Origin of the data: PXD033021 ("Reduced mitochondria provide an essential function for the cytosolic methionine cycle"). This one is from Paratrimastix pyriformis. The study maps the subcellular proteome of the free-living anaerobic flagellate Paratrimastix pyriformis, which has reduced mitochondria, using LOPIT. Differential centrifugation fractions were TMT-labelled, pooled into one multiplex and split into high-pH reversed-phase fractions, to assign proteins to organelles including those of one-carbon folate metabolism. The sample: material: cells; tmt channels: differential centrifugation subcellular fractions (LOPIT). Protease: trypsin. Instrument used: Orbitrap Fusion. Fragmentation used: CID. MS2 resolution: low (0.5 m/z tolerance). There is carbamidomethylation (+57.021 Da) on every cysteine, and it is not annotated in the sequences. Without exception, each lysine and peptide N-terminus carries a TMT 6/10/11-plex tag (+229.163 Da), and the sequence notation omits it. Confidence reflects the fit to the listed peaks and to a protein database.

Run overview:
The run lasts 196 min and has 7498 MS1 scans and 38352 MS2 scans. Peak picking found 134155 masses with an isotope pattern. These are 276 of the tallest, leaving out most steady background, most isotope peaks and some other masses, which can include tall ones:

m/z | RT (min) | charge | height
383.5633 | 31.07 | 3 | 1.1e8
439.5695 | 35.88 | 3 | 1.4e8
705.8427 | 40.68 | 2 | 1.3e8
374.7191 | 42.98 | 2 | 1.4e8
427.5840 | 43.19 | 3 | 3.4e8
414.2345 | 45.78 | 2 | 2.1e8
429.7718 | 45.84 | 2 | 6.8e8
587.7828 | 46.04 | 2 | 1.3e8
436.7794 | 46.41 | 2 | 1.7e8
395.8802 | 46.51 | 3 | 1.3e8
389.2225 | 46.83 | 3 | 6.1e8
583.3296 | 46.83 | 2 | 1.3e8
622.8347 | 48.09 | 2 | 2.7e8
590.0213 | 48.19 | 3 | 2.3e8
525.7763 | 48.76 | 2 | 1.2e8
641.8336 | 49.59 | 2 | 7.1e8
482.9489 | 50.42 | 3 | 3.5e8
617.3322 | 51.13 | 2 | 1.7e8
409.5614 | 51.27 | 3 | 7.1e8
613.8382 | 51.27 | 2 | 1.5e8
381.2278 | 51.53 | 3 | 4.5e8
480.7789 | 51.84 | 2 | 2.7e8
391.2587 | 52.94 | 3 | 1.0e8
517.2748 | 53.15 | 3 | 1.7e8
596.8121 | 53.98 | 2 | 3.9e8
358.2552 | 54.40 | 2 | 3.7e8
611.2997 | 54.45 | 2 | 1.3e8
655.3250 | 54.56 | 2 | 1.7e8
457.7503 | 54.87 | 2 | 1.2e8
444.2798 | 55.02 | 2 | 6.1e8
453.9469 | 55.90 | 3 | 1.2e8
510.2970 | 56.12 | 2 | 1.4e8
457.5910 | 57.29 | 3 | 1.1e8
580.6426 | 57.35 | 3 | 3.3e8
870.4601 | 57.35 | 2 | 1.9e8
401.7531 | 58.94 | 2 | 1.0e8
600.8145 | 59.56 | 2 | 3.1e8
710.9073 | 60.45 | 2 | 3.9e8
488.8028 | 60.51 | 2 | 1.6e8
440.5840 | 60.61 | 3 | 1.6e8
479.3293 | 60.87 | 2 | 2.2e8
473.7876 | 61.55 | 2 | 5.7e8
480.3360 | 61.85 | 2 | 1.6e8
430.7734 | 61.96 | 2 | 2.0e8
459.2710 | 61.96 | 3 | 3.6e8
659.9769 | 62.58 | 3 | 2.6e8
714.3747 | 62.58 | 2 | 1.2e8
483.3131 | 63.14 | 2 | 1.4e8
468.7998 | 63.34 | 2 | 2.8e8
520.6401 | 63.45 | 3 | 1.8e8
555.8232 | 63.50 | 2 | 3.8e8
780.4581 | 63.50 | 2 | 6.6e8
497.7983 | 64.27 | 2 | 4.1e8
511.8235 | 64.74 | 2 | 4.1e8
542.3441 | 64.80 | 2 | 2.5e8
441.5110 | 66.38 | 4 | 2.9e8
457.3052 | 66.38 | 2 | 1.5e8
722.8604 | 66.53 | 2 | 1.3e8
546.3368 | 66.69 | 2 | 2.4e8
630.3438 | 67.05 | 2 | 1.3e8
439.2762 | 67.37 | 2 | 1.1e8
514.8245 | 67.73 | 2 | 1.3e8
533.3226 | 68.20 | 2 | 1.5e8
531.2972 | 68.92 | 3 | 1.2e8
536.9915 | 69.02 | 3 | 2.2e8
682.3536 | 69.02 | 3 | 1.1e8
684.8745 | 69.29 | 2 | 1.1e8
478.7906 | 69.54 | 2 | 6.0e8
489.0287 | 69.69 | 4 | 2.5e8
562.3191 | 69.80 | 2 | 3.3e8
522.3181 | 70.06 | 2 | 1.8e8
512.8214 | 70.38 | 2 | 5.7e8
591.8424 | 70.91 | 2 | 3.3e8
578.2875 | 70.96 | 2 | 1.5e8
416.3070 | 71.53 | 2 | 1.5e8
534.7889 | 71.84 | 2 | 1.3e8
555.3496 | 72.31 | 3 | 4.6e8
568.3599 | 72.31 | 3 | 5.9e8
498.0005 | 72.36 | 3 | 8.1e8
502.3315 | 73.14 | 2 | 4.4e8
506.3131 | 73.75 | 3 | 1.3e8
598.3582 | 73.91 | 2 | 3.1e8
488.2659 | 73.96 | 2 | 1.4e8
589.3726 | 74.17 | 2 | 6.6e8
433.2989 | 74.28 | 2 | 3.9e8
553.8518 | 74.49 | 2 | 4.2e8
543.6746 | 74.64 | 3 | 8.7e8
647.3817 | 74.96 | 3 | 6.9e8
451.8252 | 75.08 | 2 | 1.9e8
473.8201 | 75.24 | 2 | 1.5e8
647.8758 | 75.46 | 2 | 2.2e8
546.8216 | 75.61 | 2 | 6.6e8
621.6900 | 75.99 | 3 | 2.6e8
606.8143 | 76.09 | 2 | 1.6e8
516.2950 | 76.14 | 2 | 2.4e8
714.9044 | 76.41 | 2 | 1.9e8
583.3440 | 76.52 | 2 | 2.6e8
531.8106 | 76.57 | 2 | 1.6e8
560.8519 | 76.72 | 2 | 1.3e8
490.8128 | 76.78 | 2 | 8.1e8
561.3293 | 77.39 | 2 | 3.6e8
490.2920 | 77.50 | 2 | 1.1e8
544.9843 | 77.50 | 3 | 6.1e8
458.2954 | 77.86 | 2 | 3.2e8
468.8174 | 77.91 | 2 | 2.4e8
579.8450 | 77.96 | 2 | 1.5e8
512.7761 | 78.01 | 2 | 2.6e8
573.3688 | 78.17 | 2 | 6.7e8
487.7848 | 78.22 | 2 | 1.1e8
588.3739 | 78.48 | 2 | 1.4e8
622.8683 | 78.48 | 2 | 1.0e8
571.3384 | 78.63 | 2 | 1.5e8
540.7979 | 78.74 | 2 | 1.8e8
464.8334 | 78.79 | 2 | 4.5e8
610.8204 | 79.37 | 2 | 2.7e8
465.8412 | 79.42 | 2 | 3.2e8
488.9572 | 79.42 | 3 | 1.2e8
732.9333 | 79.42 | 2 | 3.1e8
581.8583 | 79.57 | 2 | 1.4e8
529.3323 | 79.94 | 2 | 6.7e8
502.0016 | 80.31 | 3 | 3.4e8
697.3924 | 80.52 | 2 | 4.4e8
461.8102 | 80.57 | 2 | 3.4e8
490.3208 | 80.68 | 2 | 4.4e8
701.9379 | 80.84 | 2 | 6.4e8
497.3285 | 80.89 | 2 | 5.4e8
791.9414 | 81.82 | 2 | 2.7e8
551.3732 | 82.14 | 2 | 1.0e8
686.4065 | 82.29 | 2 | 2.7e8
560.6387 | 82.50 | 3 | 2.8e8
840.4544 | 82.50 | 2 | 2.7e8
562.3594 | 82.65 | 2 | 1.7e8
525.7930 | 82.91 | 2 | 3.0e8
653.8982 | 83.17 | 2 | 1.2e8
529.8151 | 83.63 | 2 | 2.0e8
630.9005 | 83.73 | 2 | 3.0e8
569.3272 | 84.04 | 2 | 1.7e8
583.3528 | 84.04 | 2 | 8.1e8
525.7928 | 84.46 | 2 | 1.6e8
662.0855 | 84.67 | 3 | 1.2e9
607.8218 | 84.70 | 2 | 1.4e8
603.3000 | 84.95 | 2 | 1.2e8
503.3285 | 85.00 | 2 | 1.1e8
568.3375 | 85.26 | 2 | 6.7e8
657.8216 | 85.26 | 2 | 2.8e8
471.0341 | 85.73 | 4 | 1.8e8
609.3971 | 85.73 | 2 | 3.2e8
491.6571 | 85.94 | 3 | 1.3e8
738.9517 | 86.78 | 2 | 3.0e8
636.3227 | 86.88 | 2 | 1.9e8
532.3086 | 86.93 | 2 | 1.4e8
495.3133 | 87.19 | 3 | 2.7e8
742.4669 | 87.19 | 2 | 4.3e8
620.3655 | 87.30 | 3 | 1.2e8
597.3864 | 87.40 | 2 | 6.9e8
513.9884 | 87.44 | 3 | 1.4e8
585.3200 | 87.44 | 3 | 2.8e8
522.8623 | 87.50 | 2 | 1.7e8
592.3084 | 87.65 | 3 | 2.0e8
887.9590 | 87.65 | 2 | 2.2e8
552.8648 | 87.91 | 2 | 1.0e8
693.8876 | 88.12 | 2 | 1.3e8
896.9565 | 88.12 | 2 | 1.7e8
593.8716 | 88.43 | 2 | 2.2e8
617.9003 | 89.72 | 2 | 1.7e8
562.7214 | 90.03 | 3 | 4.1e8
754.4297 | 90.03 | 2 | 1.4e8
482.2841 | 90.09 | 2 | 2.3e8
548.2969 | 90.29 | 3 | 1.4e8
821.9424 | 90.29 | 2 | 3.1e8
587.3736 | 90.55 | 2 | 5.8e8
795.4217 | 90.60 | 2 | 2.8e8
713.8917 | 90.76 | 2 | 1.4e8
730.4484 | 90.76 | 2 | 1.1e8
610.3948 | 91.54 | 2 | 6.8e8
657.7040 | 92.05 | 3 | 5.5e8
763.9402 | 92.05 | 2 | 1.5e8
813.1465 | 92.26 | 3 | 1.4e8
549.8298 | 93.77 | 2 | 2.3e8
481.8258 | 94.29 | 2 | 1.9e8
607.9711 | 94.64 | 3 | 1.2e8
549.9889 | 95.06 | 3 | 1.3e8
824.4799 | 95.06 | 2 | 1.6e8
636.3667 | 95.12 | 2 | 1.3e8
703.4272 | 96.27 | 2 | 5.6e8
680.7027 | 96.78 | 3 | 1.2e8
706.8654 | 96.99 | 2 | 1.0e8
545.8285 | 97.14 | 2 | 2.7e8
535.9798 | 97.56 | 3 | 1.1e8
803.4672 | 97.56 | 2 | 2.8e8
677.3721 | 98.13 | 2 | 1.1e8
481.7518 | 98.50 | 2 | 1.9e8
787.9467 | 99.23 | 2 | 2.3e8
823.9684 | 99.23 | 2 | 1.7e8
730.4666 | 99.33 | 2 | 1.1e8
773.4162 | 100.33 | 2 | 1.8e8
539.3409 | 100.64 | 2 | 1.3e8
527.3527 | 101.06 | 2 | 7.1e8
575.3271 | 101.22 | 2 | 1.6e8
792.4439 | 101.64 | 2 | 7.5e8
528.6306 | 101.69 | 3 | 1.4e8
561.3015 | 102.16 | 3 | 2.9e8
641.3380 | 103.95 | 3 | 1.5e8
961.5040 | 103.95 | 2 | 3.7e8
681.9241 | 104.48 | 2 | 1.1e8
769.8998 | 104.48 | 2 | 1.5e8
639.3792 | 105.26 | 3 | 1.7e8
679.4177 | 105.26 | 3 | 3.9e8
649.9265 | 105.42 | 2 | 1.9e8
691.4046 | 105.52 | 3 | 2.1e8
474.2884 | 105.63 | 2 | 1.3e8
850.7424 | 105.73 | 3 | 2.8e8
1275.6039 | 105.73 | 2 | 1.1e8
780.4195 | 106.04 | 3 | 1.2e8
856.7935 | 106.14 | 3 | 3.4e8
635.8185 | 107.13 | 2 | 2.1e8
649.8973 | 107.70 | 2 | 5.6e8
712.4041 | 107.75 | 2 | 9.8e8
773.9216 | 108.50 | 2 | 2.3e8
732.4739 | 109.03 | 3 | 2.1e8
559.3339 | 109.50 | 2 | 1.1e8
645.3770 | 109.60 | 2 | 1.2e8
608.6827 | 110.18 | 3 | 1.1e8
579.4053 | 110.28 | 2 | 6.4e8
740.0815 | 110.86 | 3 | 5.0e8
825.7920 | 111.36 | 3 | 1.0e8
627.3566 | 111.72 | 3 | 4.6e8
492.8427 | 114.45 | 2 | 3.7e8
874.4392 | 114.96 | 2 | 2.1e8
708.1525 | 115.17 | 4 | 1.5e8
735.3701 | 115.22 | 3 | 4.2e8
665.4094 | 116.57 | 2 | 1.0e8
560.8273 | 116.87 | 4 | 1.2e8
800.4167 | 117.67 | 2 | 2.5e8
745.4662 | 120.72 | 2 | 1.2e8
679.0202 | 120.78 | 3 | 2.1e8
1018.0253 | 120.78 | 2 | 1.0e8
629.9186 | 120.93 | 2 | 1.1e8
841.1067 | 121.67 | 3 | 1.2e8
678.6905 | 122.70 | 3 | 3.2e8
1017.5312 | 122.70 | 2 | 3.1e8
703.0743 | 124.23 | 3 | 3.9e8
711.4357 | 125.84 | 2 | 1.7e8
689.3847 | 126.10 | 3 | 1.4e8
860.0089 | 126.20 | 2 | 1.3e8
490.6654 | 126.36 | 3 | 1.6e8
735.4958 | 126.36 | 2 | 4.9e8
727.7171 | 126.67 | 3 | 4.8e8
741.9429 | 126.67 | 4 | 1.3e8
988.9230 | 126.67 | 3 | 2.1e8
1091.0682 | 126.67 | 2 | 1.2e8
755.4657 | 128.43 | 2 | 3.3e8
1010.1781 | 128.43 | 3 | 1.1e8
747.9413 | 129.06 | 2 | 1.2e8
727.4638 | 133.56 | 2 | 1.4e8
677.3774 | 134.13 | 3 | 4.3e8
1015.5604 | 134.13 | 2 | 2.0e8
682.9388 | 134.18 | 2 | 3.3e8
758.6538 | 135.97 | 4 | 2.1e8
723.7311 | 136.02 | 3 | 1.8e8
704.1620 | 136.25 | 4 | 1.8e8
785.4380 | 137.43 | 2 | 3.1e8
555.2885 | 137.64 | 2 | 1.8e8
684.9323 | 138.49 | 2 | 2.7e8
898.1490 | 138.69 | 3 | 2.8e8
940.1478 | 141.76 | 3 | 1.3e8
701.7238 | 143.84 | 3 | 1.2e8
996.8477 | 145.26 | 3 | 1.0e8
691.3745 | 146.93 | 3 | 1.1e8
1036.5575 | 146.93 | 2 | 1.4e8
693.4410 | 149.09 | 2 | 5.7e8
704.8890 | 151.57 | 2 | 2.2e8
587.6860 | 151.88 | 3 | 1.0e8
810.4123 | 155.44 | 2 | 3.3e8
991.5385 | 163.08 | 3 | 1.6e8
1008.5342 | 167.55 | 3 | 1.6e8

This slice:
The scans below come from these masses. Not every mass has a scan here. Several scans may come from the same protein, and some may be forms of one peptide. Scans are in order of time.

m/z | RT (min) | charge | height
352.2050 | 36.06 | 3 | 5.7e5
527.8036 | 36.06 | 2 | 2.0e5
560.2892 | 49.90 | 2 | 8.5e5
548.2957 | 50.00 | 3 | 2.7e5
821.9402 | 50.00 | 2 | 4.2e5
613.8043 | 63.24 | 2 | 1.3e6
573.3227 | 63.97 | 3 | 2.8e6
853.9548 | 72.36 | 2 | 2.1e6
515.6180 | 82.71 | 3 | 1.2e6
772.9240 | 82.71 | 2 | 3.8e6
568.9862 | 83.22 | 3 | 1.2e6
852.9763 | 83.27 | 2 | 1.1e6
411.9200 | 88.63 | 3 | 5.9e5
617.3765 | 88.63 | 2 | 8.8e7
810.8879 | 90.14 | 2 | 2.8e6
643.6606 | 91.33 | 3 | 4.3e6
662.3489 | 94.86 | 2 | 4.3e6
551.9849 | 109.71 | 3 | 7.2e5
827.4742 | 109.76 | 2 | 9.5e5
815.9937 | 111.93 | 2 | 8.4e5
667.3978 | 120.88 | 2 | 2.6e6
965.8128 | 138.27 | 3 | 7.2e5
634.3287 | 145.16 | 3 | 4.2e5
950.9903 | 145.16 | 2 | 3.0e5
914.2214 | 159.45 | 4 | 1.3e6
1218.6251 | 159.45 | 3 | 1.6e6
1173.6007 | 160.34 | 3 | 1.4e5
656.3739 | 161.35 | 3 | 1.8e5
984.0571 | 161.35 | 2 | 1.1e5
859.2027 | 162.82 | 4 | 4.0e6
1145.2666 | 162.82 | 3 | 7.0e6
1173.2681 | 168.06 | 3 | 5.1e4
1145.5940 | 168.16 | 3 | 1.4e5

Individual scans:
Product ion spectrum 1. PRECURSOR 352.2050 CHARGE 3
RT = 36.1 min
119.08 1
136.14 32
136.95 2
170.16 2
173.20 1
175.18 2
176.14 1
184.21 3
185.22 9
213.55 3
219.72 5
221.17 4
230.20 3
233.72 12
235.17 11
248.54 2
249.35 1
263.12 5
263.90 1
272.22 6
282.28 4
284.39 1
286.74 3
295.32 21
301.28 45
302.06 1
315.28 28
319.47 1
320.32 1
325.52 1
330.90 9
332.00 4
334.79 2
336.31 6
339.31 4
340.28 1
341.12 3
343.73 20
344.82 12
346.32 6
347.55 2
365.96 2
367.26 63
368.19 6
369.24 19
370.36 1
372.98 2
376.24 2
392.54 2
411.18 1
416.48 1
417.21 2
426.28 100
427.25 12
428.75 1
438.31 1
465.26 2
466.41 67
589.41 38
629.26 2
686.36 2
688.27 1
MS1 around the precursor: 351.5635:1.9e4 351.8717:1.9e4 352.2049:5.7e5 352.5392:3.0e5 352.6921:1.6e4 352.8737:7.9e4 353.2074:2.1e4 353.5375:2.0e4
Putative peptide: HVYGPPR, probability 0.99
Protein: Tether containing UBX domain for GLUT4 (PAPYR_9606, A0ABQ8U7Z9)
Ions assigned:
136.14 → immonium Y
175.18 → y1
184.21 → b1^2
185.22 → y3^2
233.72 → b2^2
272.22 → y2
295.32 → y5^2
315.28 → b3^2
334.79 → b4-18^2
339.31 → a1
343.73 → b4^2
367.26 → b1
368.19 → b1 iso1
369.24 → y3
370.36 → y3 iso1
426.28 → y4
427.25 → y4 iso1
466.41 → b2
589.41 → y5

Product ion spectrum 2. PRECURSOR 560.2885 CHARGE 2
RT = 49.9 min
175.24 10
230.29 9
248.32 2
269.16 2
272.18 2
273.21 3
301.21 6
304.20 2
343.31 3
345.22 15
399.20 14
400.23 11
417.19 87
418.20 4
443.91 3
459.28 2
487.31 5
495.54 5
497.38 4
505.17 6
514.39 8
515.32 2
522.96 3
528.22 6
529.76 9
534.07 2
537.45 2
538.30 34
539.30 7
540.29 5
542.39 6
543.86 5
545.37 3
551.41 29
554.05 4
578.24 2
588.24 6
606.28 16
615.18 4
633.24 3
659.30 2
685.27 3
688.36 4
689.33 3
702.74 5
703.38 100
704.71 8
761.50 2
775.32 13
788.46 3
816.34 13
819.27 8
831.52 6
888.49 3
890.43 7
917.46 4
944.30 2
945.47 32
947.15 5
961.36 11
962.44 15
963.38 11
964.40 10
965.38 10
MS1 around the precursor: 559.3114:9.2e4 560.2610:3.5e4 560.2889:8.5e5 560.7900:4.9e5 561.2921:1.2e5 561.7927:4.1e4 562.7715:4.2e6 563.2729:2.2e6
Putative peptide: DCTPLER, probability 0.99
Protein: Calponin-homology (CH) domain-containing protein (PAPYR_3779, A0ABQ8ULJ0)
Ions assigned:
175.24 → y1
304.20 → y2
345.22 → b1
399.20 → y3-18
417.19 → y3
418.20 → y3 iso1
487.31 → b2-18
497.38 → y4-17
505.17 → b2
514.39 → y4
515.32 → y4 iso1
551.41 → prec-18^2
578.24 → a3
588.24 → b3-18
606.28 → b3
685.27 → b4-18
703.38 → b4
775.32 → y6
788.46 → a5
816.34 → b5
917.46 → a6
945.47 → b6

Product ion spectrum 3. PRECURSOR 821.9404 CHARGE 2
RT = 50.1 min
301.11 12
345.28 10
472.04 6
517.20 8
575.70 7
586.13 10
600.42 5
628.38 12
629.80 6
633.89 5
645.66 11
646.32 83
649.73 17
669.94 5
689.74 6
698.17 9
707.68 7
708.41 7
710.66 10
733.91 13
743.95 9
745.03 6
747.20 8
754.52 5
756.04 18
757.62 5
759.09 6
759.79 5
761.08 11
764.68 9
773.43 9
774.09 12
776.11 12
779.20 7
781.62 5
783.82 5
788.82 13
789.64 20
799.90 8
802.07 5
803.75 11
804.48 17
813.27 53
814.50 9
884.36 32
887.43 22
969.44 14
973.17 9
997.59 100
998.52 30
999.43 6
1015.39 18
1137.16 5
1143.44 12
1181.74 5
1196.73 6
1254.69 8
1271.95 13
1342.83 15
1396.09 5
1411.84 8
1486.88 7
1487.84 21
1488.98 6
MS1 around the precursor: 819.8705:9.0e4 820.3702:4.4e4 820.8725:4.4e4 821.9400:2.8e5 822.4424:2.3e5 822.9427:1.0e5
Putative peptide: AAQQQGAIPSTEGR, probability 0.99
Protein: Tether containing UBX domain for GLUT4 (PAPYR_9606, A0ABQ8U7Z9)
Ions assigned:
301.11 → b1
600.42 → a4
628.38 → b4
646.32 → y6
884.36 → b7
887.43 → y9
997.59 → b8
998.52 → b8 iso1
1015.39 → y10
1143.44 → y11
1181.74 → b10
1342.83 → y13
1411.84 → b12

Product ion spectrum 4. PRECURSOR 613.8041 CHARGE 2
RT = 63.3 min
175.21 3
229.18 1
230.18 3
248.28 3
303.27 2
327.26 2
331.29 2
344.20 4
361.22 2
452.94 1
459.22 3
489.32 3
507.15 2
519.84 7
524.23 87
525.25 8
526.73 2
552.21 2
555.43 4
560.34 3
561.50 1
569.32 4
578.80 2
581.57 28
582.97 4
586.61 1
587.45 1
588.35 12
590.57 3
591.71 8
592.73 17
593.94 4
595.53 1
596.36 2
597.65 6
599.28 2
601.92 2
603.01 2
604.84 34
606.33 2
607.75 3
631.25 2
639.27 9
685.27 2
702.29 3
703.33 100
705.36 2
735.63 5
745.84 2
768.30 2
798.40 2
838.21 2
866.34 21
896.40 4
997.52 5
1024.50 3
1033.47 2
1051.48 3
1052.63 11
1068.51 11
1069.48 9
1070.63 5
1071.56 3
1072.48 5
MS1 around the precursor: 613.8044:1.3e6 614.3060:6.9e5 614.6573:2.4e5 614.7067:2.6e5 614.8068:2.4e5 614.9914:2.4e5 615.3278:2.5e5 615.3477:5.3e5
Putative peptide: TQEDYWR, probability 0.99
Protein: Mannosyl-oligosaccharide glucosidase (PAPYR_18, A0ABQ8UWK2)
Ions assigned:
175.21 → y1
331.29 → b1
344.20 → y2-17
361.22 → y2
459.22 → b2
507.15 → y3-17
524.23 → y3
525.25 → y3 iso1
560.34 → a3
588.35 → b3
604.84 → prec-18^2
639.27 → y4
703.33 → b4
768.30 → y5
866.34 → b5
896.40 → y6
1024.50 → a6
1052.63 → b6

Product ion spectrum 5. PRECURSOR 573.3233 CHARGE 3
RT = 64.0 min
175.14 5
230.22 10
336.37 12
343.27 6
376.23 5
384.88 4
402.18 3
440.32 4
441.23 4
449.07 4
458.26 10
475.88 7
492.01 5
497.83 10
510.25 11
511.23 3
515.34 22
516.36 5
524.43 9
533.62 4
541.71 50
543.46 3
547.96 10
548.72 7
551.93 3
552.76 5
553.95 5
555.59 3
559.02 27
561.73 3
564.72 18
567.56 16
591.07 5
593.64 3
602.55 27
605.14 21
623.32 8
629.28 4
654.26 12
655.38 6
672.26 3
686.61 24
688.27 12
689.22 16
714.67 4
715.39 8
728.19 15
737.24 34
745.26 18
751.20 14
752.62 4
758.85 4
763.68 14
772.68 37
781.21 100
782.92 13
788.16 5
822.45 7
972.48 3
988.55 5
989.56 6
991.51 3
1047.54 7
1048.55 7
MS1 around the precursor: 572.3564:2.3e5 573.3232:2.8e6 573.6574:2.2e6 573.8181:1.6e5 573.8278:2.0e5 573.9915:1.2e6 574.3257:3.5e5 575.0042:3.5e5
Putative peptide: LGDRPQAQIYTAR, probability 0.99
Protein: Mannosyl-oligosaccharide glucosidase (PAPYR_18, A0ABQ8UWK2)
Ions assigned:
175.14 → y1
336.37 → b4^2
343.27 → b1
376.23 → y6^2
384.88 → b5^2
510.25 → y4
511.23 → y4 iso1
515.34 → b3
516.36 → b3 iso1
524.43 → y9^2
567.56 → prec-18^3
602.55 → y10^2
605.14 → b9^2
623.32 → y5
654.26 → b4-17
655.38 → b4-17 iso1
686.61 → b10^2
688.27 → y12^2
737.24 → b11^2
751.20 → y6
763.68 → b12-18^2
772.68 → b12^2
822.45 → y7
1047.54 → y9

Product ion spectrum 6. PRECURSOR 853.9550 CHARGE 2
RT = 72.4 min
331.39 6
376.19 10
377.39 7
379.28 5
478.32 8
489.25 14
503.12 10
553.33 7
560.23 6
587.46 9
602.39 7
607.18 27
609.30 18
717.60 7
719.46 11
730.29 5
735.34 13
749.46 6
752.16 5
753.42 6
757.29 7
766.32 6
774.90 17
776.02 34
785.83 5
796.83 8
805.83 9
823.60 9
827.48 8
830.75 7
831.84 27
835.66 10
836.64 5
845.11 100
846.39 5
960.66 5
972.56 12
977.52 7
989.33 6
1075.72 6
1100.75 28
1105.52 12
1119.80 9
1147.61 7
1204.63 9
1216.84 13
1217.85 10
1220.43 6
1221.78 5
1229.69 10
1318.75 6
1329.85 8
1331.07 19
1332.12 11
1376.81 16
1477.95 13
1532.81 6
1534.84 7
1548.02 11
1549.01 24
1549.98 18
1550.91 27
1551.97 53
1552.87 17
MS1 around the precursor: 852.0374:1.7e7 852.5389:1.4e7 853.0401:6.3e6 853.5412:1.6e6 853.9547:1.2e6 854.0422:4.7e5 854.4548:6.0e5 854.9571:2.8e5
Putative peptide: TFEQQNQVNLTR, probability 0.99
Protein: Tether containing UBX domain for GLUT4 (PAPYR_9606, A0ABQ8U7Z9)
Ions assigned:
331.39 → b1
478.32 → b2
503.12 → y4
602.39 → y5
607.18 → b3
730.29 → y6
735.34 → b4
827.48 → y7-17
845.11 → prec-18^2
846.39 → b5-17
972.56 → y8
977.52 → b6
1100.75 → y9
1105.52 → b7
1204.63 → b8
1229.69 → y10
1318.75 → b9
1376.81 → y11
1532.81 → b11

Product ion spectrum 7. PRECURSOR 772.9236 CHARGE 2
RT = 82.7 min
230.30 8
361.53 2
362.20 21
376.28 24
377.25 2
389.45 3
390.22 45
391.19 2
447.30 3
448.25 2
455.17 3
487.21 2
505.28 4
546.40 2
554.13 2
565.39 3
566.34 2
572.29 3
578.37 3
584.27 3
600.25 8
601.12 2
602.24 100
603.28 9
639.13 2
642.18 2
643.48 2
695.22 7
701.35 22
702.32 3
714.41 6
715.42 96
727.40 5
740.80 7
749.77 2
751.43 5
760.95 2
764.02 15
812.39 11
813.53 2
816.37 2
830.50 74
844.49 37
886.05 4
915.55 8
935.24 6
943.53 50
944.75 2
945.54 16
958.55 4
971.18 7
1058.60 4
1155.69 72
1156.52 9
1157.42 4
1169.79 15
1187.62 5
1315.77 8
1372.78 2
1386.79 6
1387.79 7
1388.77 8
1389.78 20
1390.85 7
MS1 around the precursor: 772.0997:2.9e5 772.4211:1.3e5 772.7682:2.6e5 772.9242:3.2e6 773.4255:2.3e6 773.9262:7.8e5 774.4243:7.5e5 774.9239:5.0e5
Putative peptide: CPIDEVPEK, probability 0.99
Protein: Succinate-semialdehyde dehydrogenase, mitochondrial (PAPYR_1330, A0ABQ8UZC9)
Ions assigned:
362.20 → a1
376.28 → y1
377.25 → y1 iso1
390.22 → b1
391.19 → b1 iso1
487.21 → b2
505.28 → y2
572.29 → a3
578.37 → y8^2
600.25 → b3
601.12 → b3 iso1
602.24 → y3
603.28 → y3 iso1
701.35 → y4
702.32 → y4 iso1
715.42 → b4
764.02 → prec-18^2
816.37 → a5
830.50 → y5
844.49 → b5
915.55 → a6
943.53 → b6
945.54 → y6
1058.60 → y7
1155.69 → y8
1156.52 → y8 iso1
1169.79 → b8

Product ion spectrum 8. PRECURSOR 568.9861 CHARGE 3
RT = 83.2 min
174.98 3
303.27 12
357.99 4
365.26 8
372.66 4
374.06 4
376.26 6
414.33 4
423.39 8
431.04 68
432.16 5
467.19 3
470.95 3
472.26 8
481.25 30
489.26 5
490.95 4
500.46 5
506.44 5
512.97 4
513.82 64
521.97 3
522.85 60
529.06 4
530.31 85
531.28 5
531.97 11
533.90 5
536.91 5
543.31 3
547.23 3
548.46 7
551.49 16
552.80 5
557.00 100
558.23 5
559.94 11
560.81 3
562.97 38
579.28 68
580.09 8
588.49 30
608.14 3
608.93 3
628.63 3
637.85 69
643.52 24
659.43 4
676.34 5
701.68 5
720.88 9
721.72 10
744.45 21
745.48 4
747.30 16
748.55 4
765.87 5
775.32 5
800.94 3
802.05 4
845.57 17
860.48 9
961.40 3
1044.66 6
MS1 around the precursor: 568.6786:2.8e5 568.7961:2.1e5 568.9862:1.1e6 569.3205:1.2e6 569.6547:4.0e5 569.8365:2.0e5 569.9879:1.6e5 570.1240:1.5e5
Putative peptide: QSSGSALTTLVQQR, probability 0.99
Protein: Mannosyl-oligosaccharide glucosidase (PAPYR_18, A0ABQ8UWK2)
Ions assigned:
174.98 → y1
303.27 → y2
423.39 → y7^2
431.04 → b7^2 or y3
472.26 → b8-18^2
481.25 → b8^2
522.85 → b9-18^2
530.31 → y4
531.28 → y4 iso1
531.97 → b9^2
562.97 → prec-18^3
579.28 → b10-18^2
588.49 → b10^2
637.85 → b11^2
643.52 → y5
659.43 → b5-17
676.34 → b5
744.45 → y6
745.48 → y6 iso1
747.30 → b6
845.57 → y7
860.48 → b7
961.40 → b8

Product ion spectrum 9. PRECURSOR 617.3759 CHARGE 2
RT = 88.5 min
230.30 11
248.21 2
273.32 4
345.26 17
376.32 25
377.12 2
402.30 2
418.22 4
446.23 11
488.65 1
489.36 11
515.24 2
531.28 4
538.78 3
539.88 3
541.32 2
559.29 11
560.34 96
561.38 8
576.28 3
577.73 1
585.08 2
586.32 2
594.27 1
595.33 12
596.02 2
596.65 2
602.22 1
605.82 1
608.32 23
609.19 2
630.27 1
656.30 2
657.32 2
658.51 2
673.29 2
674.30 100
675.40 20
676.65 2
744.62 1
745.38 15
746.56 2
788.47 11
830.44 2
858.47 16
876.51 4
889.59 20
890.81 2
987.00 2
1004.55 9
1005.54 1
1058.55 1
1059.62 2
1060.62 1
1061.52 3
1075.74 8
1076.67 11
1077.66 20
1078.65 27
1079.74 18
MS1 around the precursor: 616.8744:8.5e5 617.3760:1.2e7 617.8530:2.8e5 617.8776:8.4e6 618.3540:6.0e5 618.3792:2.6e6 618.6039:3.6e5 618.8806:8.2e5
Putative peptide: DTLDALK, probability 0.99
Protein: Succinate-semialdehyde dehydrogenase, mitochondrial (PAPYR_1330, A0ABQ8UZC9)
Ions assigned:
345.26 → b1
376.32 → y1
377.12 → y1 iso1
418.22 → a2
446.23 → b2
489.36 → y2
531.28 → a3
559.29 → b3
560.34 → y3
561.38 → y3 iso1
608.32 → prec-18^2
674.30 → b4
675.40 → y4
745.38 → b5
746.56 → b5 iso1
788.47 → y5
858.47 → b6
889.59 → y6

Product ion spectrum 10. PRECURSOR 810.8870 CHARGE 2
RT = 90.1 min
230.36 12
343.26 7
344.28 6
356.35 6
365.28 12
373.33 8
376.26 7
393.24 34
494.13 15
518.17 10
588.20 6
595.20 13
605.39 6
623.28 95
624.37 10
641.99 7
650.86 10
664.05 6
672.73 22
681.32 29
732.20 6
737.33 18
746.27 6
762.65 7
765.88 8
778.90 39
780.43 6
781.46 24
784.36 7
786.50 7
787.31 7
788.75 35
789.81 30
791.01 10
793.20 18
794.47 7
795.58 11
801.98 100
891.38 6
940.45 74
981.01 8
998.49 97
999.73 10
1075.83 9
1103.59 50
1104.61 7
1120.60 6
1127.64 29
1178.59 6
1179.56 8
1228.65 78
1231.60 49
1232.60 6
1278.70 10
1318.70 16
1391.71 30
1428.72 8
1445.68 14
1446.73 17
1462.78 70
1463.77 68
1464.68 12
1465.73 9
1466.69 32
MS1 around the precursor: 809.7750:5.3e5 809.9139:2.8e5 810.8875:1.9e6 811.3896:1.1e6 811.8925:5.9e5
Putative peptide: YTEWMYQSQR, probability 0.99
Protein: Mannosyl-oligosaccharide glucosidase (PAPYR_18, A0ABQ8UWK2)
Ions assigned:
365.28 → a1
393.24 → b1
518.17 → y4
605.39 → b3-18
623.28 → b3
624.37 → b3 iso1
681.32 → y5
781.46 → a4
794.47 → y6-18
801.98 → prec-18^2
940.45 → b5
998.49 → y7
1103.59 → b6
1104.61 → b6 iso1
1127.64 → y8
1228.65 → y9
1231.60 → b7
1232.60 → b7 iso1
1318.70 → b8
1428.72 → b9-18
1446.73 → b9

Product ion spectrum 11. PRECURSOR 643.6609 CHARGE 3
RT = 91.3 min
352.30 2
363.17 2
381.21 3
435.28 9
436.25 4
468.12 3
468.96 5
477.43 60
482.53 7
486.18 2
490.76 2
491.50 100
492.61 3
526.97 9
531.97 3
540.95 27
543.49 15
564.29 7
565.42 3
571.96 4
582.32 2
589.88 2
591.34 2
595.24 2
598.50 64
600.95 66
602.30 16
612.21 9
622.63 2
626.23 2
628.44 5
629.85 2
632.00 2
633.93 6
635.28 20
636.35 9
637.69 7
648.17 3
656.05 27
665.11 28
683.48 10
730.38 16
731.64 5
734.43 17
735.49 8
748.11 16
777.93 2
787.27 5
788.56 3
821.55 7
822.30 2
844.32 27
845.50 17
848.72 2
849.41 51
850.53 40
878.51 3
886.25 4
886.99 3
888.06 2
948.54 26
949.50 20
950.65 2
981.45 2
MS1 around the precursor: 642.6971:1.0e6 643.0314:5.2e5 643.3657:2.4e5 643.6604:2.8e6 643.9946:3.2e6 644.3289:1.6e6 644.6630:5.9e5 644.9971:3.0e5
Putative peptide: QQDEGGHVDVAEFLR, probability 0.99
Protein: Mannosyl-oligosaccharide glucosidase (PAPYR_18, A0ABQ8UWK2)
Ions assigned:
435.28 → y3
486.18 → b2
491.50 → b7^2
540.95 → b8^2
543.49 → y9^2
564.29 → y4
565.42 → y4 iso1
571.96 → y10^2
598.50 → b9^2
635.28 → y5
636.35 → y5 iso1
656.05 → y12-18^2
665.11 → y12^2
683.48 → b11^2
730.38 → b4
734.43 → y6
735.49 → y6 iso1
748.11 → b12^2
787.27 → b5
821.55 → b13^2
844.32 → b6
845.50 → b6 iso1
849.41 → y7
948.54 → y8
949.50 → y8 iso1
981.45 → b7

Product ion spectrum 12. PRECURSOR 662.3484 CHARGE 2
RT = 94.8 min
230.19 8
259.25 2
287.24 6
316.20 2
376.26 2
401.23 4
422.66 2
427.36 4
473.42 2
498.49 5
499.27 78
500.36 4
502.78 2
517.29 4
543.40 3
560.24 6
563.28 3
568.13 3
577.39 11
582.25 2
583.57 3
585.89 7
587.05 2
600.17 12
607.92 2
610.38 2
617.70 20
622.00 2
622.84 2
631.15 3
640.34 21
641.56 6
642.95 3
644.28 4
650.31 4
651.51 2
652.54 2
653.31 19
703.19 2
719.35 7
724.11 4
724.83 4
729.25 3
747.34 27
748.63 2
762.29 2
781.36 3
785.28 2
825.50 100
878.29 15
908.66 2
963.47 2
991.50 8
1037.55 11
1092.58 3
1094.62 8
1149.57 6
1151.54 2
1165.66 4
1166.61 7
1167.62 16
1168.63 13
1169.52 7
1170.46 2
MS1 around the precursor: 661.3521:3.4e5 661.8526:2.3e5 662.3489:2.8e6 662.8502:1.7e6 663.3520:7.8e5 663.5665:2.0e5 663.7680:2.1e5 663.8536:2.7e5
Putative peptide: GPDTFPFTGR, probability 0.99
Protein: Succinate-semialdehyde dehydrogenase, mitochondrial (PAPYR_1330, A0ABQ8UZC9)
Ions assigned:
287.24 → b1
499.27 → b3
500.36 → b3 iso1
560.24 → y5-17
577.39 → y5
600.17 → b4
653.31 → prec-18^2
719.35 → a5
747.34 → b5
825.50 → y7
963.47 → a7
991.50 → b7
1037.55 → y9
1092.58 → b8
1149.57 → b9

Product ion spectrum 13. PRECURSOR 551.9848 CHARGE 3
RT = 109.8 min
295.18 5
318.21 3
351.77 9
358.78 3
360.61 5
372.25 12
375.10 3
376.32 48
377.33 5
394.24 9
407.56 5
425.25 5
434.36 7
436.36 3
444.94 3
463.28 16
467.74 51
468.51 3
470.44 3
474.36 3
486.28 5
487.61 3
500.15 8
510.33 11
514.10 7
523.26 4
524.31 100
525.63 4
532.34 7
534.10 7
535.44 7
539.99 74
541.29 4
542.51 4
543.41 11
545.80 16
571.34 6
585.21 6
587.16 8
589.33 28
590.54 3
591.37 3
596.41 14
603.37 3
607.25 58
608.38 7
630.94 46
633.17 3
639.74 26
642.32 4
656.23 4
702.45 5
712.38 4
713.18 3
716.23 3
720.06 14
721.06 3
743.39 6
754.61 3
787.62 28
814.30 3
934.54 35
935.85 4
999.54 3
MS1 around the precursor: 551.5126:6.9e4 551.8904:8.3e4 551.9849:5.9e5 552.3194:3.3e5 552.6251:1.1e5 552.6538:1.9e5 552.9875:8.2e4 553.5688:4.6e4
Putative peptide: VNCLAFIGSSK, probability 0.99
Protein: Succinate-semialdehyde dehydrogenase, mitochondrial (PAPYR_1330, A0ABQ8UZC9)
Ions assigned:
351.77 → y5-18^2
376.32 → y1
377.33 → y1 iso1
394.24 → b5^2
434.36 → y6^2
463.28 → y2
467.74 → b6^2
524.31 → b7^2
532.34 → y3-18
589.33 → y4-18
596.41 → b9^2
603.37 → b3
607.25 → y4
608.38 → y4 iso1
630.94 → b10-18^2
639.74 → b10^2
787.62 → b5
934.54 → b6

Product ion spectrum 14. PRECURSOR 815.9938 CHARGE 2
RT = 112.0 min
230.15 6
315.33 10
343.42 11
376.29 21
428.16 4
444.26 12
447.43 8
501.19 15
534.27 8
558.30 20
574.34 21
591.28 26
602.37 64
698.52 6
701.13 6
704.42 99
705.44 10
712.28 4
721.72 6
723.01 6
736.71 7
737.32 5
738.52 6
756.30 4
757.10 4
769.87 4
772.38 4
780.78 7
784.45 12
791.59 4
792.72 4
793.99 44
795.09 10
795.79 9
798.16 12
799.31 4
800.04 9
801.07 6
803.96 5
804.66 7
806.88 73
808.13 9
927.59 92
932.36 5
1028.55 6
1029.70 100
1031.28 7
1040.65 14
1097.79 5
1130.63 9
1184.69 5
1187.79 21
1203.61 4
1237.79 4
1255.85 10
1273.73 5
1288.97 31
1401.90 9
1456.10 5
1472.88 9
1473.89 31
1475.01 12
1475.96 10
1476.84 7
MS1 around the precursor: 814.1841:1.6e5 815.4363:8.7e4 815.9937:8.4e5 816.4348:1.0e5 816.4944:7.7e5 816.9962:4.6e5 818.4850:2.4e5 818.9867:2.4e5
Putative peptide: LTGTPLDLGSAK, probability 0.99
Protein: Calponin-homology (CH) domain-containing protein (PAPYR_3779, A0ABQ8ULJ0)
Ions assigned:
315.33 → a1
343.42 → b1
376.29 → y1
444.26 → b2
447.43 → y2
501.19 → b3
534.27 → y3
574.34 → a4 or y4-17
591.28 → y4
602.37 → b4
704.42 → y5
705.44 → y5 iso1
784.45 → a6
806.88 → prec-18^2
927.59 → b7
1029.70 → y8
1040.65 → b8
1097.79 → b9
1130.63 → y9
1184.69 → b10
1187.79 → y10
1237.79 → b11-18
1255.85 → b11
1288.97 → y11

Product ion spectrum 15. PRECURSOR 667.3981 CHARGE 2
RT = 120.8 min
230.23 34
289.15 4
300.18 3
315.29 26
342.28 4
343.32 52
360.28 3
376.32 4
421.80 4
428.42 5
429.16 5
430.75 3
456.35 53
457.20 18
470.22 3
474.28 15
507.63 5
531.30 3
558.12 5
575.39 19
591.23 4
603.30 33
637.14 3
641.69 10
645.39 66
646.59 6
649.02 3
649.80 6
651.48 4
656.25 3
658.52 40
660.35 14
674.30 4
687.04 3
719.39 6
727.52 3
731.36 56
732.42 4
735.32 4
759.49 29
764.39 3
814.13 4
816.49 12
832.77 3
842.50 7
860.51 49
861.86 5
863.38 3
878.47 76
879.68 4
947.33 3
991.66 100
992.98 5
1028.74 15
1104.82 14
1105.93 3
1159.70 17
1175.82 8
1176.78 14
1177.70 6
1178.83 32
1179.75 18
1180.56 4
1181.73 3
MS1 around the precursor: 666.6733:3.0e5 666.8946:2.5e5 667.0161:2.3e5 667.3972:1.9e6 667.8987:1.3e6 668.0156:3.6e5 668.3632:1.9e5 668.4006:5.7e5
Putative peptide: ILFGVTPAMR, probability 0.99
Protein: Succinate-semialdehyde dehydrogenase, mitochondrial (PAPYR_1330, A0ABQ8UZC9)
Ions assigned:
289.15 → y2-17
315.29 → a1
343.32 → b1
360.28 → y3-17
428.42 → a2
456.35 → b2
474.28 → y4
575.39 → a3 or y5
603.30 → b3
658.52 → prec-18^2
660.35 → b4
674.30 → y6
731.36 → y7
732.42 → y7 iso1
759.49 → b5
842.50 → b6-18
860.51 → b6
878.47 → y8
991.66 → y9
1028.74 → b8
1159.70 → b9

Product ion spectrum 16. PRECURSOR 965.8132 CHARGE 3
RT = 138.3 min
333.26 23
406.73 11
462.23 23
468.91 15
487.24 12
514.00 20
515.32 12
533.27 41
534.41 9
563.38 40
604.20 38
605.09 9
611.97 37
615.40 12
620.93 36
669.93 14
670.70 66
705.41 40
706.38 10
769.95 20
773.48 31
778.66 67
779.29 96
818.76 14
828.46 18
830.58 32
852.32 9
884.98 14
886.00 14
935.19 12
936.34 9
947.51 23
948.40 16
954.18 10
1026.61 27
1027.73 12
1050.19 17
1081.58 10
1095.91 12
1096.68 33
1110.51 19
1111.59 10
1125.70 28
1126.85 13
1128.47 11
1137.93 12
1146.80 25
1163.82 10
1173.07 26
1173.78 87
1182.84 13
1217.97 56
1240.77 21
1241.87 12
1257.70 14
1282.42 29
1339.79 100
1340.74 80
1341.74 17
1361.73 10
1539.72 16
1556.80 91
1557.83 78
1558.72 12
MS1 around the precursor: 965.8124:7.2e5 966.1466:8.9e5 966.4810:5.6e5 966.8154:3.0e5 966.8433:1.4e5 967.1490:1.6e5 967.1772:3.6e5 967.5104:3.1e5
Putative peptide: EQQGTGPVVDVPDSFYELTAAESAR, probability 0.99
Protein: Tether containing UBX domain for GLUT4 (PAPYR_9606, A0ABQ8U7Z9)
Ions assigned:
333.26 → y3
462.23 → y4
487.24 → b2
514.00 → b8^2
515.32 → y5-18
533.27 → y5
534.41 → y5 iso1
563.38 → b9^2
604.20 → y6
605.09 → y6 iso1
615.40 → b3
620.93 → b10^2
705.41 → y7
706.38 → y7 iso1
769.95 → y14-18^2
773.48 → b5
779.29 → y14^2
828.46 → y15^2
830.58 → b6
947.51 → y9
948.40 → y9 iso1
1026.61 → b8
1027.73 → b8 iso1
1110.51 → y10
1111.59 → y10 iso1
1125.70 → b9
1126.85 → b9 iso1
1146.80 → b19^2
1217.97 → b21^2
1240.77 → b10
1241.87 → b10 iso1
1257.70 → y11
1282.42 → b22^2
1339.79 → b11
1340.74 → b11 iso1
1539.72 → y14-17
1556.80 → y14
1557.83 → y14 iso1

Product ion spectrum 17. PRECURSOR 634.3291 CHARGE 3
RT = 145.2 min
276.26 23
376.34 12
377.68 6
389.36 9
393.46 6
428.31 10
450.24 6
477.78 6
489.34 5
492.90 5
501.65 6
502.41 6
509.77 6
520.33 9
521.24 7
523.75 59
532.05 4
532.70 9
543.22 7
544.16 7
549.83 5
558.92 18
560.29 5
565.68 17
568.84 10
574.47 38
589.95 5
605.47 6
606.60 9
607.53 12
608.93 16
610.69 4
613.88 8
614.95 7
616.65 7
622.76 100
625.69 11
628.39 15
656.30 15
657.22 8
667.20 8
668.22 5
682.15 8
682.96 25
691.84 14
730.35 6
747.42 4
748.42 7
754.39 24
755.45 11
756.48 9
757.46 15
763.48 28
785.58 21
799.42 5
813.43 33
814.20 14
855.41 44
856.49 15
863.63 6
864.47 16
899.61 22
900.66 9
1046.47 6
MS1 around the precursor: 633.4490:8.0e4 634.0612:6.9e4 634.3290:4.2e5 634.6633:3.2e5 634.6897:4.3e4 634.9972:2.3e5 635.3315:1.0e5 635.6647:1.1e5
Putative peptide: IEAIENFTSM(+15.99)MITR, probability 0.95; IEAIENFTSMM(+15.99)ITR, probability 0.05
Protein: Succinate-semialdehyde dehydrogenase, mitochondrial (PAPYR_1330, A0ABQ8UZC9)
Ions assigned for the first candidate:
276.26 → y2
389.36 → y3
428.31 → y7^2
520.33 → y4
523.75 → b7^2
558.92 → y9^2
574.47 → b8^2
608.93 → b9-18^2
656.30 → b4
657.22 → b4 iso1
691.84 → b10^2
754.39 → y6
755.45 → y6 iso1
785.58 → b5
813.43 → b12^2
855.41 → y7
856.49 → y7 iso1
899.61 → b6
900.66 → b6 iso1

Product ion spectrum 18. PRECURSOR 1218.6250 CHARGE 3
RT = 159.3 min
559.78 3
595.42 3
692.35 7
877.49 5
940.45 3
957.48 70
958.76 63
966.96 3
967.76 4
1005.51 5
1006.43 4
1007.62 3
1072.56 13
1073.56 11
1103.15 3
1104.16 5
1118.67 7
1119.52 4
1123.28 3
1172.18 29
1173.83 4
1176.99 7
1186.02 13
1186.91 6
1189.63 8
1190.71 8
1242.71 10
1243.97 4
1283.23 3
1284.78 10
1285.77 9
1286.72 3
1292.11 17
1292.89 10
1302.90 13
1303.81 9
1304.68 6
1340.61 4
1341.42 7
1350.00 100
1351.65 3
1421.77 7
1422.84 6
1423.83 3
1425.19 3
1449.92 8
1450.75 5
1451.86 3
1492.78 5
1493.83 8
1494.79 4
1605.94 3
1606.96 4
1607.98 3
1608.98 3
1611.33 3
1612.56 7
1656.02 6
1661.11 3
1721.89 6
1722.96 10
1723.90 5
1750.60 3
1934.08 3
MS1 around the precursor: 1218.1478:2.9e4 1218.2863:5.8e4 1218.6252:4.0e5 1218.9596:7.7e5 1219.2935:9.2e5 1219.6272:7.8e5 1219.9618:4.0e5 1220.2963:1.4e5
Putative peptide: DSPYGQQLAIFGTNPTEIAHLVDPLANQVCR, probability 0.99
Protein: Succinate-semialdehyde dehydrogenase, mitochondrial (PAPYR_1330, A0ABQ8UZC9)
Ions assigned:
692.35 → b4
877.49 → b6
940.45 → y8-17
957.48 → y8
966.96 → y17^2
1005.51 → b7
1006.43 → b7 iso1
1072.56 → y9
1073.56 → y9 iso1
1103.15 → y20^2
1118.67 → b8
1119.52 → b8 iso1
1186.02 → b20^2
1189.63 → b9
1284.78 → y11
1285.77 → y11 iso1
1292.11 → b22^2
1302.90 → b10
1303.81 → b10 iso1
1421.77 → y12
1422.84 → y12 iso1
1449.92 → b11
1450.75 → b11 iso1
1492.78 → y13
1605.94 → y14
1606.96 → y14 iso1
1721.89 → b14

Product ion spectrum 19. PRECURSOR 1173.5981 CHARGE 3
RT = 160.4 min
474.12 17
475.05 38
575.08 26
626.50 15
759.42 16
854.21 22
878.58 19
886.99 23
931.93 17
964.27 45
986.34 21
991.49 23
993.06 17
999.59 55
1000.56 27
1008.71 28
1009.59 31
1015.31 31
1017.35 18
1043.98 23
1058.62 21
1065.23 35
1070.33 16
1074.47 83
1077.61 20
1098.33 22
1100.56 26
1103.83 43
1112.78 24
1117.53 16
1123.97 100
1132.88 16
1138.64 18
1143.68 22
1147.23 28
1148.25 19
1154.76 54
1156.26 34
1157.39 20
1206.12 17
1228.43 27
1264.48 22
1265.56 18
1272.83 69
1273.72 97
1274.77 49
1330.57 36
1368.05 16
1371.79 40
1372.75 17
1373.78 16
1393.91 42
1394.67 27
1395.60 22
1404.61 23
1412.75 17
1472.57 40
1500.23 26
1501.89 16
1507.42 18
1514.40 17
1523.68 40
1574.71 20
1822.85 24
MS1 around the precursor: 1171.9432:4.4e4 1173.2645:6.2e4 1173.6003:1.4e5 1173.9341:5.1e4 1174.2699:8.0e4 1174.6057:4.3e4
Putative peptide: GAQLIN(+0.98)AEQGGGQCTETAMVPAILFGVTPAMR, probability 0.25; GAQLINAEQGGGQ(+0.98)CTETAMVPAILFGVTPAMR, probability 0.15; GAQLINAEQ(+0.98)GGGQCTETAMVPAILFGVTPAMR, probability 0.05; GAQLINAEQGGGQCTETAMVPAILFGVTPAMR via the M+1 peak, probability 0.05
Protein: Succinate-semialdehyde dehydrogenase, mitochondrial (PAPYR_1330, A0ABQ8UZC9), if the peptide is right
Ions assigned for the first candidate:
474.12 → y4
575.08 → y5
878.58 → y8
991.49 → y9
1074.47 → b19^2
1123.97 → b20^2
1138.64 → b9-17
1264.48 → b23^2
1272.83 → y12
1371.79 → y13
1372.75 → y13 iso1
1404.61 → y27^2
1472.57 → b27^2
1514.40 → b28-18^2
1523.68 → b28^2

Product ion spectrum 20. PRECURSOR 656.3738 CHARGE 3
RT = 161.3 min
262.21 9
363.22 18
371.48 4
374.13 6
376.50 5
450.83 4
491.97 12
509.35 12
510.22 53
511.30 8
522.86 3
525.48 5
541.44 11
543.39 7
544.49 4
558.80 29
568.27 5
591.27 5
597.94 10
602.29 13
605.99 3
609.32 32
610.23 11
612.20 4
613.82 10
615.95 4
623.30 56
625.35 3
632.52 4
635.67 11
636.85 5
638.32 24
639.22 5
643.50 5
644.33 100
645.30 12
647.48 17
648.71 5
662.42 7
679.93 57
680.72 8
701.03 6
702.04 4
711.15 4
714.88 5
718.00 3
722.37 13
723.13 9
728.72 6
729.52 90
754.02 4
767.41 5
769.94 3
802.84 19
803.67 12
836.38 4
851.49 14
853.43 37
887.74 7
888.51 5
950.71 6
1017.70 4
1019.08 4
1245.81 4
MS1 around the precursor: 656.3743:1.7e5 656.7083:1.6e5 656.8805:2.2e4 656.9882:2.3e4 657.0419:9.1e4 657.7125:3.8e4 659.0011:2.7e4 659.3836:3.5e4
Putative peptide: TLTVPFEVELVFTSR, probability 0.99
Protein: Mannosyl-oligosaccharide glucosidase (PAPYR_18, A0ABQ8UWK2)
Ions assigned:
262.21 → y2
363.22 → y3
509.35 → b7^2
510.22 → y4
511.30 → y4 iso1
558.80 → b8^2
591.27 → y5-18
609.32 → y5
610.23 → y5 iso1
613.82 → y10^2
623.30 → b9^2
644.33 → b4
645.30 → b4 iso1
662.42 → y11^2
679.93 → b10^2
722.37 → y6
729.52 → b11^2
802.84 → b12^2
851.49 → y7
853.43 → b13^2
1017.70 → b7
1245.81 → b9

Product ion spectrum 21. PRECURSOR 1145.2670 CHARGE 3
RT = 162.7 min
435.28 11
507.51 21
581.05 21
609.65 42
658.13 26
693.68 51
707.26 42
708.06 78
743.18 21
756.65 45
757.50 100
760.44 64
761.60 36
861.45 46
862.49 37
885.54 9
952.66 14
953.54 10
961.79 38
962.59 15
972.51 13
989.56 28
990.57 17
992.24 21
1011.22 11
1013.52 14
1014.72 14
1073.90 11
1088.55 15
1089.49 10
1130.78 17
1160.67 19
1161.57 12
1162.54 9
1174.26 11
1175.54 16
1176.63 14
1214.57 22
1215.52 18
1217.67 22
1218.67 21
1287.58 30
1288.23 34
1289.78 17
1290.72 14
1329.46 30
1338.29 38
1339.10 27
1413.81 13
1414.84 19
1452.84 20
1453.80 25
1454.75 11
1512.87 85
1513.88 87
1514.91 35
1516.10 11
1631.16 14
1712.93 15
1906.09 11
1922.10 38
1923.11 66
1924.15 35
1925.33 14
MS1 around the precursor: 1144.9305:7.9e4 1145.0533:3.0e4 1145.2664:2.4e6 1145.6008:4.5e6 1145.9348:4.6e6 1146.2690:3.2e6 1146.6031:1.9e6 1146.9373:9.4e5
Putative peptide: IFHEEQFGPVVPICVYNSVQTPLDFIR, probability 0.99
Protein: Succinate-semialdehyde dehydrogenase, mitochondrial (PAPYR_1330, A0ABQ8UZC9)
Ions assigned:
435.28 → y3
507.51 → b6^2
581.05 → b7^2
609.65 → b8^2
658.13 → b9^2
707.26 → b10^2
756.65 → b4 or b11^2
760.44 → y6
761.60 → y6 iso1
861.45 → y7
885.54 → b5
952.66 → y16-18^2
961.79 → y16^2
972.51 → y8-17
989.56 → y8
990.57 → y8 iso1
1011.22 → y17^2
1013.52 → b6
1088.55 → y9
1089.49 → y9 iso1
1160.67 → b7
1161.57 → b7 iso1
1175.54 → y10
1176.63 → y10 iso1
1217.67 → b8
1218.67 → b8 iso1
1287.58 → b20^2
1289.78 → y11
1290.72 → y11 iso1
1413.81 → b10
1452.84 → y12
1512.87 → b11
1513.88 → b11 iso1
1922.10 → y16

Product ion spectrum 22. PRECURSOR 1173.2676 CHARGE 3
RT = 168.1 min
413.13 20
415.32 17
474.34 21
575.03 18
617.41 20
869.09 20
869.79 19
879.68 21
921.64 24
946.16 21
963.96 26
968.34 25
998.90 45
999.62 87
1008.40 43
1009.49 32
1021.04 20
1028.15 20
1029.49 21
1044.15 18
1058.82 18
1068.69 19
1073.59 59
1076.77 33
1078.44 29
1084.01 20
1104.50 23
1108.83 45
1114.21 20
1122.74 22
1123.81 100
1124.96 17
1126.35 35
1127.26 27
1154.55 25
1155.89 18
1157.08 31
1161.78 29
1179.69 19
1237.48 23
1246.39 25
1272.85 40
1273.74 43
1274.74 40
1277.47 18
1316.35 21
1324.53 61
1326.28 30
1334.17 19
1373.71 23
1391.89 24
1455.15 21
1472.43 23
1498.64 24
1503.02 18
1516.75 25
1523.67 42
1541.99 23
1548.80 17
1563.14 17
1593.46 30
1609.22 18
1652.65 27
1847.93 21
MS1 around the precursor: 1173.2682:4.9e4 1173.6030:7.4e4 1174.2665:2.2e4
Putative peptide: GAQLINAEQGGGQCTETAMVPAILFGVTPAMR, probability 0.90
Protein: Succinate-semialdehyde dehydrogenase, mitochondrial (PAPYR_1330, A0ABQ8UZC9)
Ions assigned:
474.34 → y4
963.96 → b17-18^2
999.62 → b18-18^2
1008.40 → b18^2
1104.50 → y10
1123.81 → b20^2
1154.55 → b9
1272.85 → y12
1472.43 → b27^2
1503.02 → y14
1516.75 → y29^2

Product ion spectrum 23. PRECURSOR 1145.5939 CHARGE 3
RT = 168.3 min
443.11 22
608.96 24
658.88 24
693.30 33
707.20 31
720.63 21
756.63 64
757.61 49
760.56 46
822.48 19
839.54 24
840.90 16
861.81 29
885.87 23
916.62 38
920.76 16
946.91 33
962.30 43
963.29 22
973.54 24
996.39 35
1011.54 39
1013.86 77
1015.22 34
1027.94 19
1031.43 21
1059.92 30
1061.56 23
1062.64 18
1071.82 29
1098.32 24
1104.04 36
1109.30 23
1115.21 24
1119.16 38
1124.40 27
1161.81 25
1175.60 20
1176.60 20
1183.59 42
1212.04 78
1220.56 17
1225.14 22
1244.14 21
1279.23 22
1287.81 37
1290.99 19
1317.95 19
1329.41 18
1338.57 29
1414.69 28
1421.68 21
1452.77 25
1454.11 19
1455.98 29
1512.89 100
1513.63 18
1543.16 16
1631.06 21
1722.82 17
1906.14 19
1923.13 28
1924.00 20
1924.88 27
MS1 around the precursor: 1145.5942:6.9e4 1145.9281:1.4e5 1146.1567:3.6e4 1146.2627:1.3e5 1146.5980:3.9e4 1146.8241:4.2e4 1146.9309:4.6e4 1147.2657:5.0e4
Relative to scan 21, the neutral mass is about 0.98 Da heavier. Shared peaks include that scan's b5, b6, b11, b20^2, y6, y7 and y17^2.
Putative peptide: IFHEEQFGPVVPICVYNSVQ(+0.98)TPLDFIR, probability 0.65; IFHEEQFGPVVPICVYN(+0.98)SVQTPLDFIR, probability 0.30
Protein: Succinate-semialdehyde dehydrogenase, mitochondrial (PAPYR_1330, A0ABQ8UZC9)
Ions assigned for the first candidate:
756.63 → b4
760.56 → y6
861.81 → y7
885.87 → b5
962.30 → y16^2
1011.54 → y17^2
1013.86 → b6
1071.82 → y9-18
1176.60 → y10
1212.04 → y21^2
1287.81 → b20^2
1290.99 → y11
1329.41 → b21-18^2
1338.57 → b21^2
1454.11 → y12
1512.89 → b11
1631.06 → b26^2
1906.14 → y16-17
1923.13 → y16
1924.00 → y16 iso1

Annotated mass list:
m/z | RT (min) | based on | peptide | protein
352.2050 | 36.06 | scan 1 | HVYGPPR | Tether containing UBX domain for GLUT4 (A0ABQ8U7Z9)
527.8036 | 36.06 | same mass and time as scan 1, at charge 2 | HVYGPPR | Tether containing UBX domain for GLUT4 (A0ABQ8U7Z9)
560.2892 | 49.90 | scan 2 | DCTPLER | Calponin-homology (CH) domain-containing protein (A0ABQ8ULJ0)
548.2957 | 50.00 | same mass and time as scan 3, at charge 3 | AAQQQGAIPSTEGR | Tether containing UBX domain for GLUT4 (A0ABQ8U7Z9)
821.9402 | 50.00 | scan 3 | AAQQQGAIPSTEGR | Tether containing UBX domain for GLUT4 (A0ABQ8U7Z9)
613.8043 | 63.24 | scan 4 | TQEDYWR | Mannosyl-oligosaccharide glucosidase (A0ABQ8UWK2)
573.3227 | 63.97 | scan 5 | LGDRPQAQIYTAR | Mannosyl-oligosaccharide glucosidase (A0ABQ8UWK2)
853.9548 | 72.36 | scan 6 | TFEQQNQVNLTR | Tether containing UBX domain for GLUT4 (A0ABQ8U7Z9)
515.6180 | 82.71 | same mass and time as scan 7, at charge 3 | CPIDEVPEK | Succinate-semialdehyde dehydrogenase, mitochondrial (A0ABQ8UZC9)
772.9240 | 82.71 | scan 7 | CPIDEVPEK | Succinate-semialdehyde dehydrogenase, mitochondrial (A0ABQ8UZC9)
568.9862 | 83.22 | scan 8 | QSSGSALTTLVQQR | Mannosyl-oligosaccharide glucosidase (A0ABQ8UWK2)
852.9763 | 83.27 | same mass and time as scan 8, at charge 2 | QSSGSALTTLVQQR | Mannosyl-oligosaccharide glucosidase (A0ABQ8UWK2)
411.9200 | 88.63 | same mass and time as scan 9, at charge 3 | DTLDALK | Succinate-semialdehyde dehydrogenase, mitochondrial (A0ABQ8UZC9)
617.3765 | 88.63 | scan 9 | DTLDALK | Succinate-semialdehyde dehydrogenase, mitochondrial (A0ABQ8UZC9)
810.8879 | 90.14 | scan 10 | YTEWMYQSQR | Mannosyl-oligosaccharide glucosidase (A0ABQ8UWK2)
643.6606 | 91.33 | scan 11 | QQDEGGHVDVAEFLR | Mannosyl-oligosaccharide glucosidase (A0ABQ8UWK2)
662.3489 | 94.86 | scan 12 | GPDTFPFTGR | Succinate-semialdehyde dehydrogenase, mitochondrial (A0ABQ8UZC9)
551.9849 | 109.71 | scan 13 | VNCLAFIGSSK | Succinate-semialdehyde dehydrogenase, mitochondrial (A0ABQ8UZC9)
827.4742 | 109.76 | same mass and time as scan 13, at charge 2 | VNCLAFIGSSK | Succinate-semialdehyde dehydrogenase, mitochondrial (A0ABQ8UZC9)
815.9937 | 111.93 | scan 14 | LTGTPLDLGSAK | Calponin-homology (CH) domain-containing protein (A0ABQ8ULJ0)
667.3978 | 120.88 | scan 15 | ILFGVTPAMR | Succinate-semialdehyde dehydrogenase, mitochondrial (A0ABQ8UZC9)
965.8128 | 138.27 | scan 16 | EQQGTGPVVDVPDSFYELTAAESAR | Tether containing UBX domain for GLUT4 (A0ABQ8U7Z9)
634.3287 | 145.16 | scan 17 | IEAIENFTSM(+15.99)MITR (site uncertain) | Succinate-semialdehyde dehydrogenase, mitochondrial (A0ABQ8UZC9)
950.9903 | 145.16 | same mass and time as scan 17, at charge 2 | IEAIENFTSM(+15.99)MITR (site uncertain) | Succinate-semialdehyde dehydrogenase, mitochondrial (A0ABQ8UZC9)
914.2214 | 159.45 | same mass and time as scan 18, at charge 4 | DSPYGQQLAIFGTNPTEIAHLVDPLANQVCR | Succinate-semialdehyde dehydrogenase, mitochondrial (A0ABQ8UZC9)
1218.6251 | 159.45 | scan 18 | DSPYGQQLAIFGTNPTEIAHLVDPLANQVCR | Succinate-semialdehyde dehydrogenase, mitochondrial (A0ABQ8UZC9)
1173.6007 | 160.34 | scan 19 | GAQLIN(+0.98)AEQGGGQCTETAMVPAILFGVTPAMR (only a guess) | Succinate-semialdehyde dehydrogenase, mitochondrial (A0ABQ8UZC9), if the peptide is right
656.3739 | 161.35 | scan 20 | TLTVPFEVELVFTSR | Mannosyl-oligosaccharide glucosidase (A0ABQ8UWK2)
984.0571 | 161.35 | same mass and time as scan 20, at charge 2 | TLTVPFEVELVFTSR | Mannosyl-oligosaccharide glucosidase (A0ABQ8UWK2)
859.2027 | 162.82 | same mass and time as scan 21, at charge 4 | IFHEEQFGPVVPICVYNSVQTPLDFIR | Succinate-semialdehyde dehydrogenase, mitochondrial (A0ABQ8UZC9)
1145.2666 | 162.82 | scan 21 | IFHEEQFGPVVPICVYNSVQTPLDFIR | Succinate-semialdehyde dehydrogenase, mitochondrial (A0ABQ8UZC9)
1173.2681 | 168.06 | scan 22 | GAQLINAEQGGGQCTETAMVPAILFGVTPAMR | Succinate-semialdehyde dehydrogenase, mitochondrial (A0ABQ8UZC9)
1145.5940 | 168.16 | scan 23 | IFHEEQFGPVVPICVYNSVQ(+0.98)TPLDFIR (site uncertain) | Succinate-semialdehyde dehydrogenase, mitochondrial (A0ABQ8UZC9)

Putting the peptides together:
- Scans 1, 3, 6 and 16: 4 peptides of Tether containing UBX domain for GLUT4 (PAPYR_9606, A0ABQ8U7Z9). These scans cover residues 109-120, 430-443 and 510-541 of its 822 residues.
- Scans 2 and 14: 2 peptides of Calponin-homology (CH) domain-containing protein (PAPYR_3779, A0ABQ8ULJ0). These scans cover residues 52-63 and 183-189 of its 381 residues.
- Scans 4, 5, 8, 10, 11 and 20: 6 peptides of Mannosyl-oligosaccharide glucosidase (PAPYR_18, A0ABQ8UWK2). These scans cover residues 250-264, 279-292, 521-535, 544-553, 629-641 and 725-731 of its 820 residues.
- Scans 7, 9, 12, 13, 15, 17, 18, 21, 22 and 23: 9 peptides of Succinate-semialdehyde dehydrogenase, mitochondrial (PAPYR_1330, A0ABQ8UZC9). These scans cover residues 37-45, 130-143, 175-181, 281-291, 407-496 and 506-515 of its 568 residues. Scan 19 may belong here too.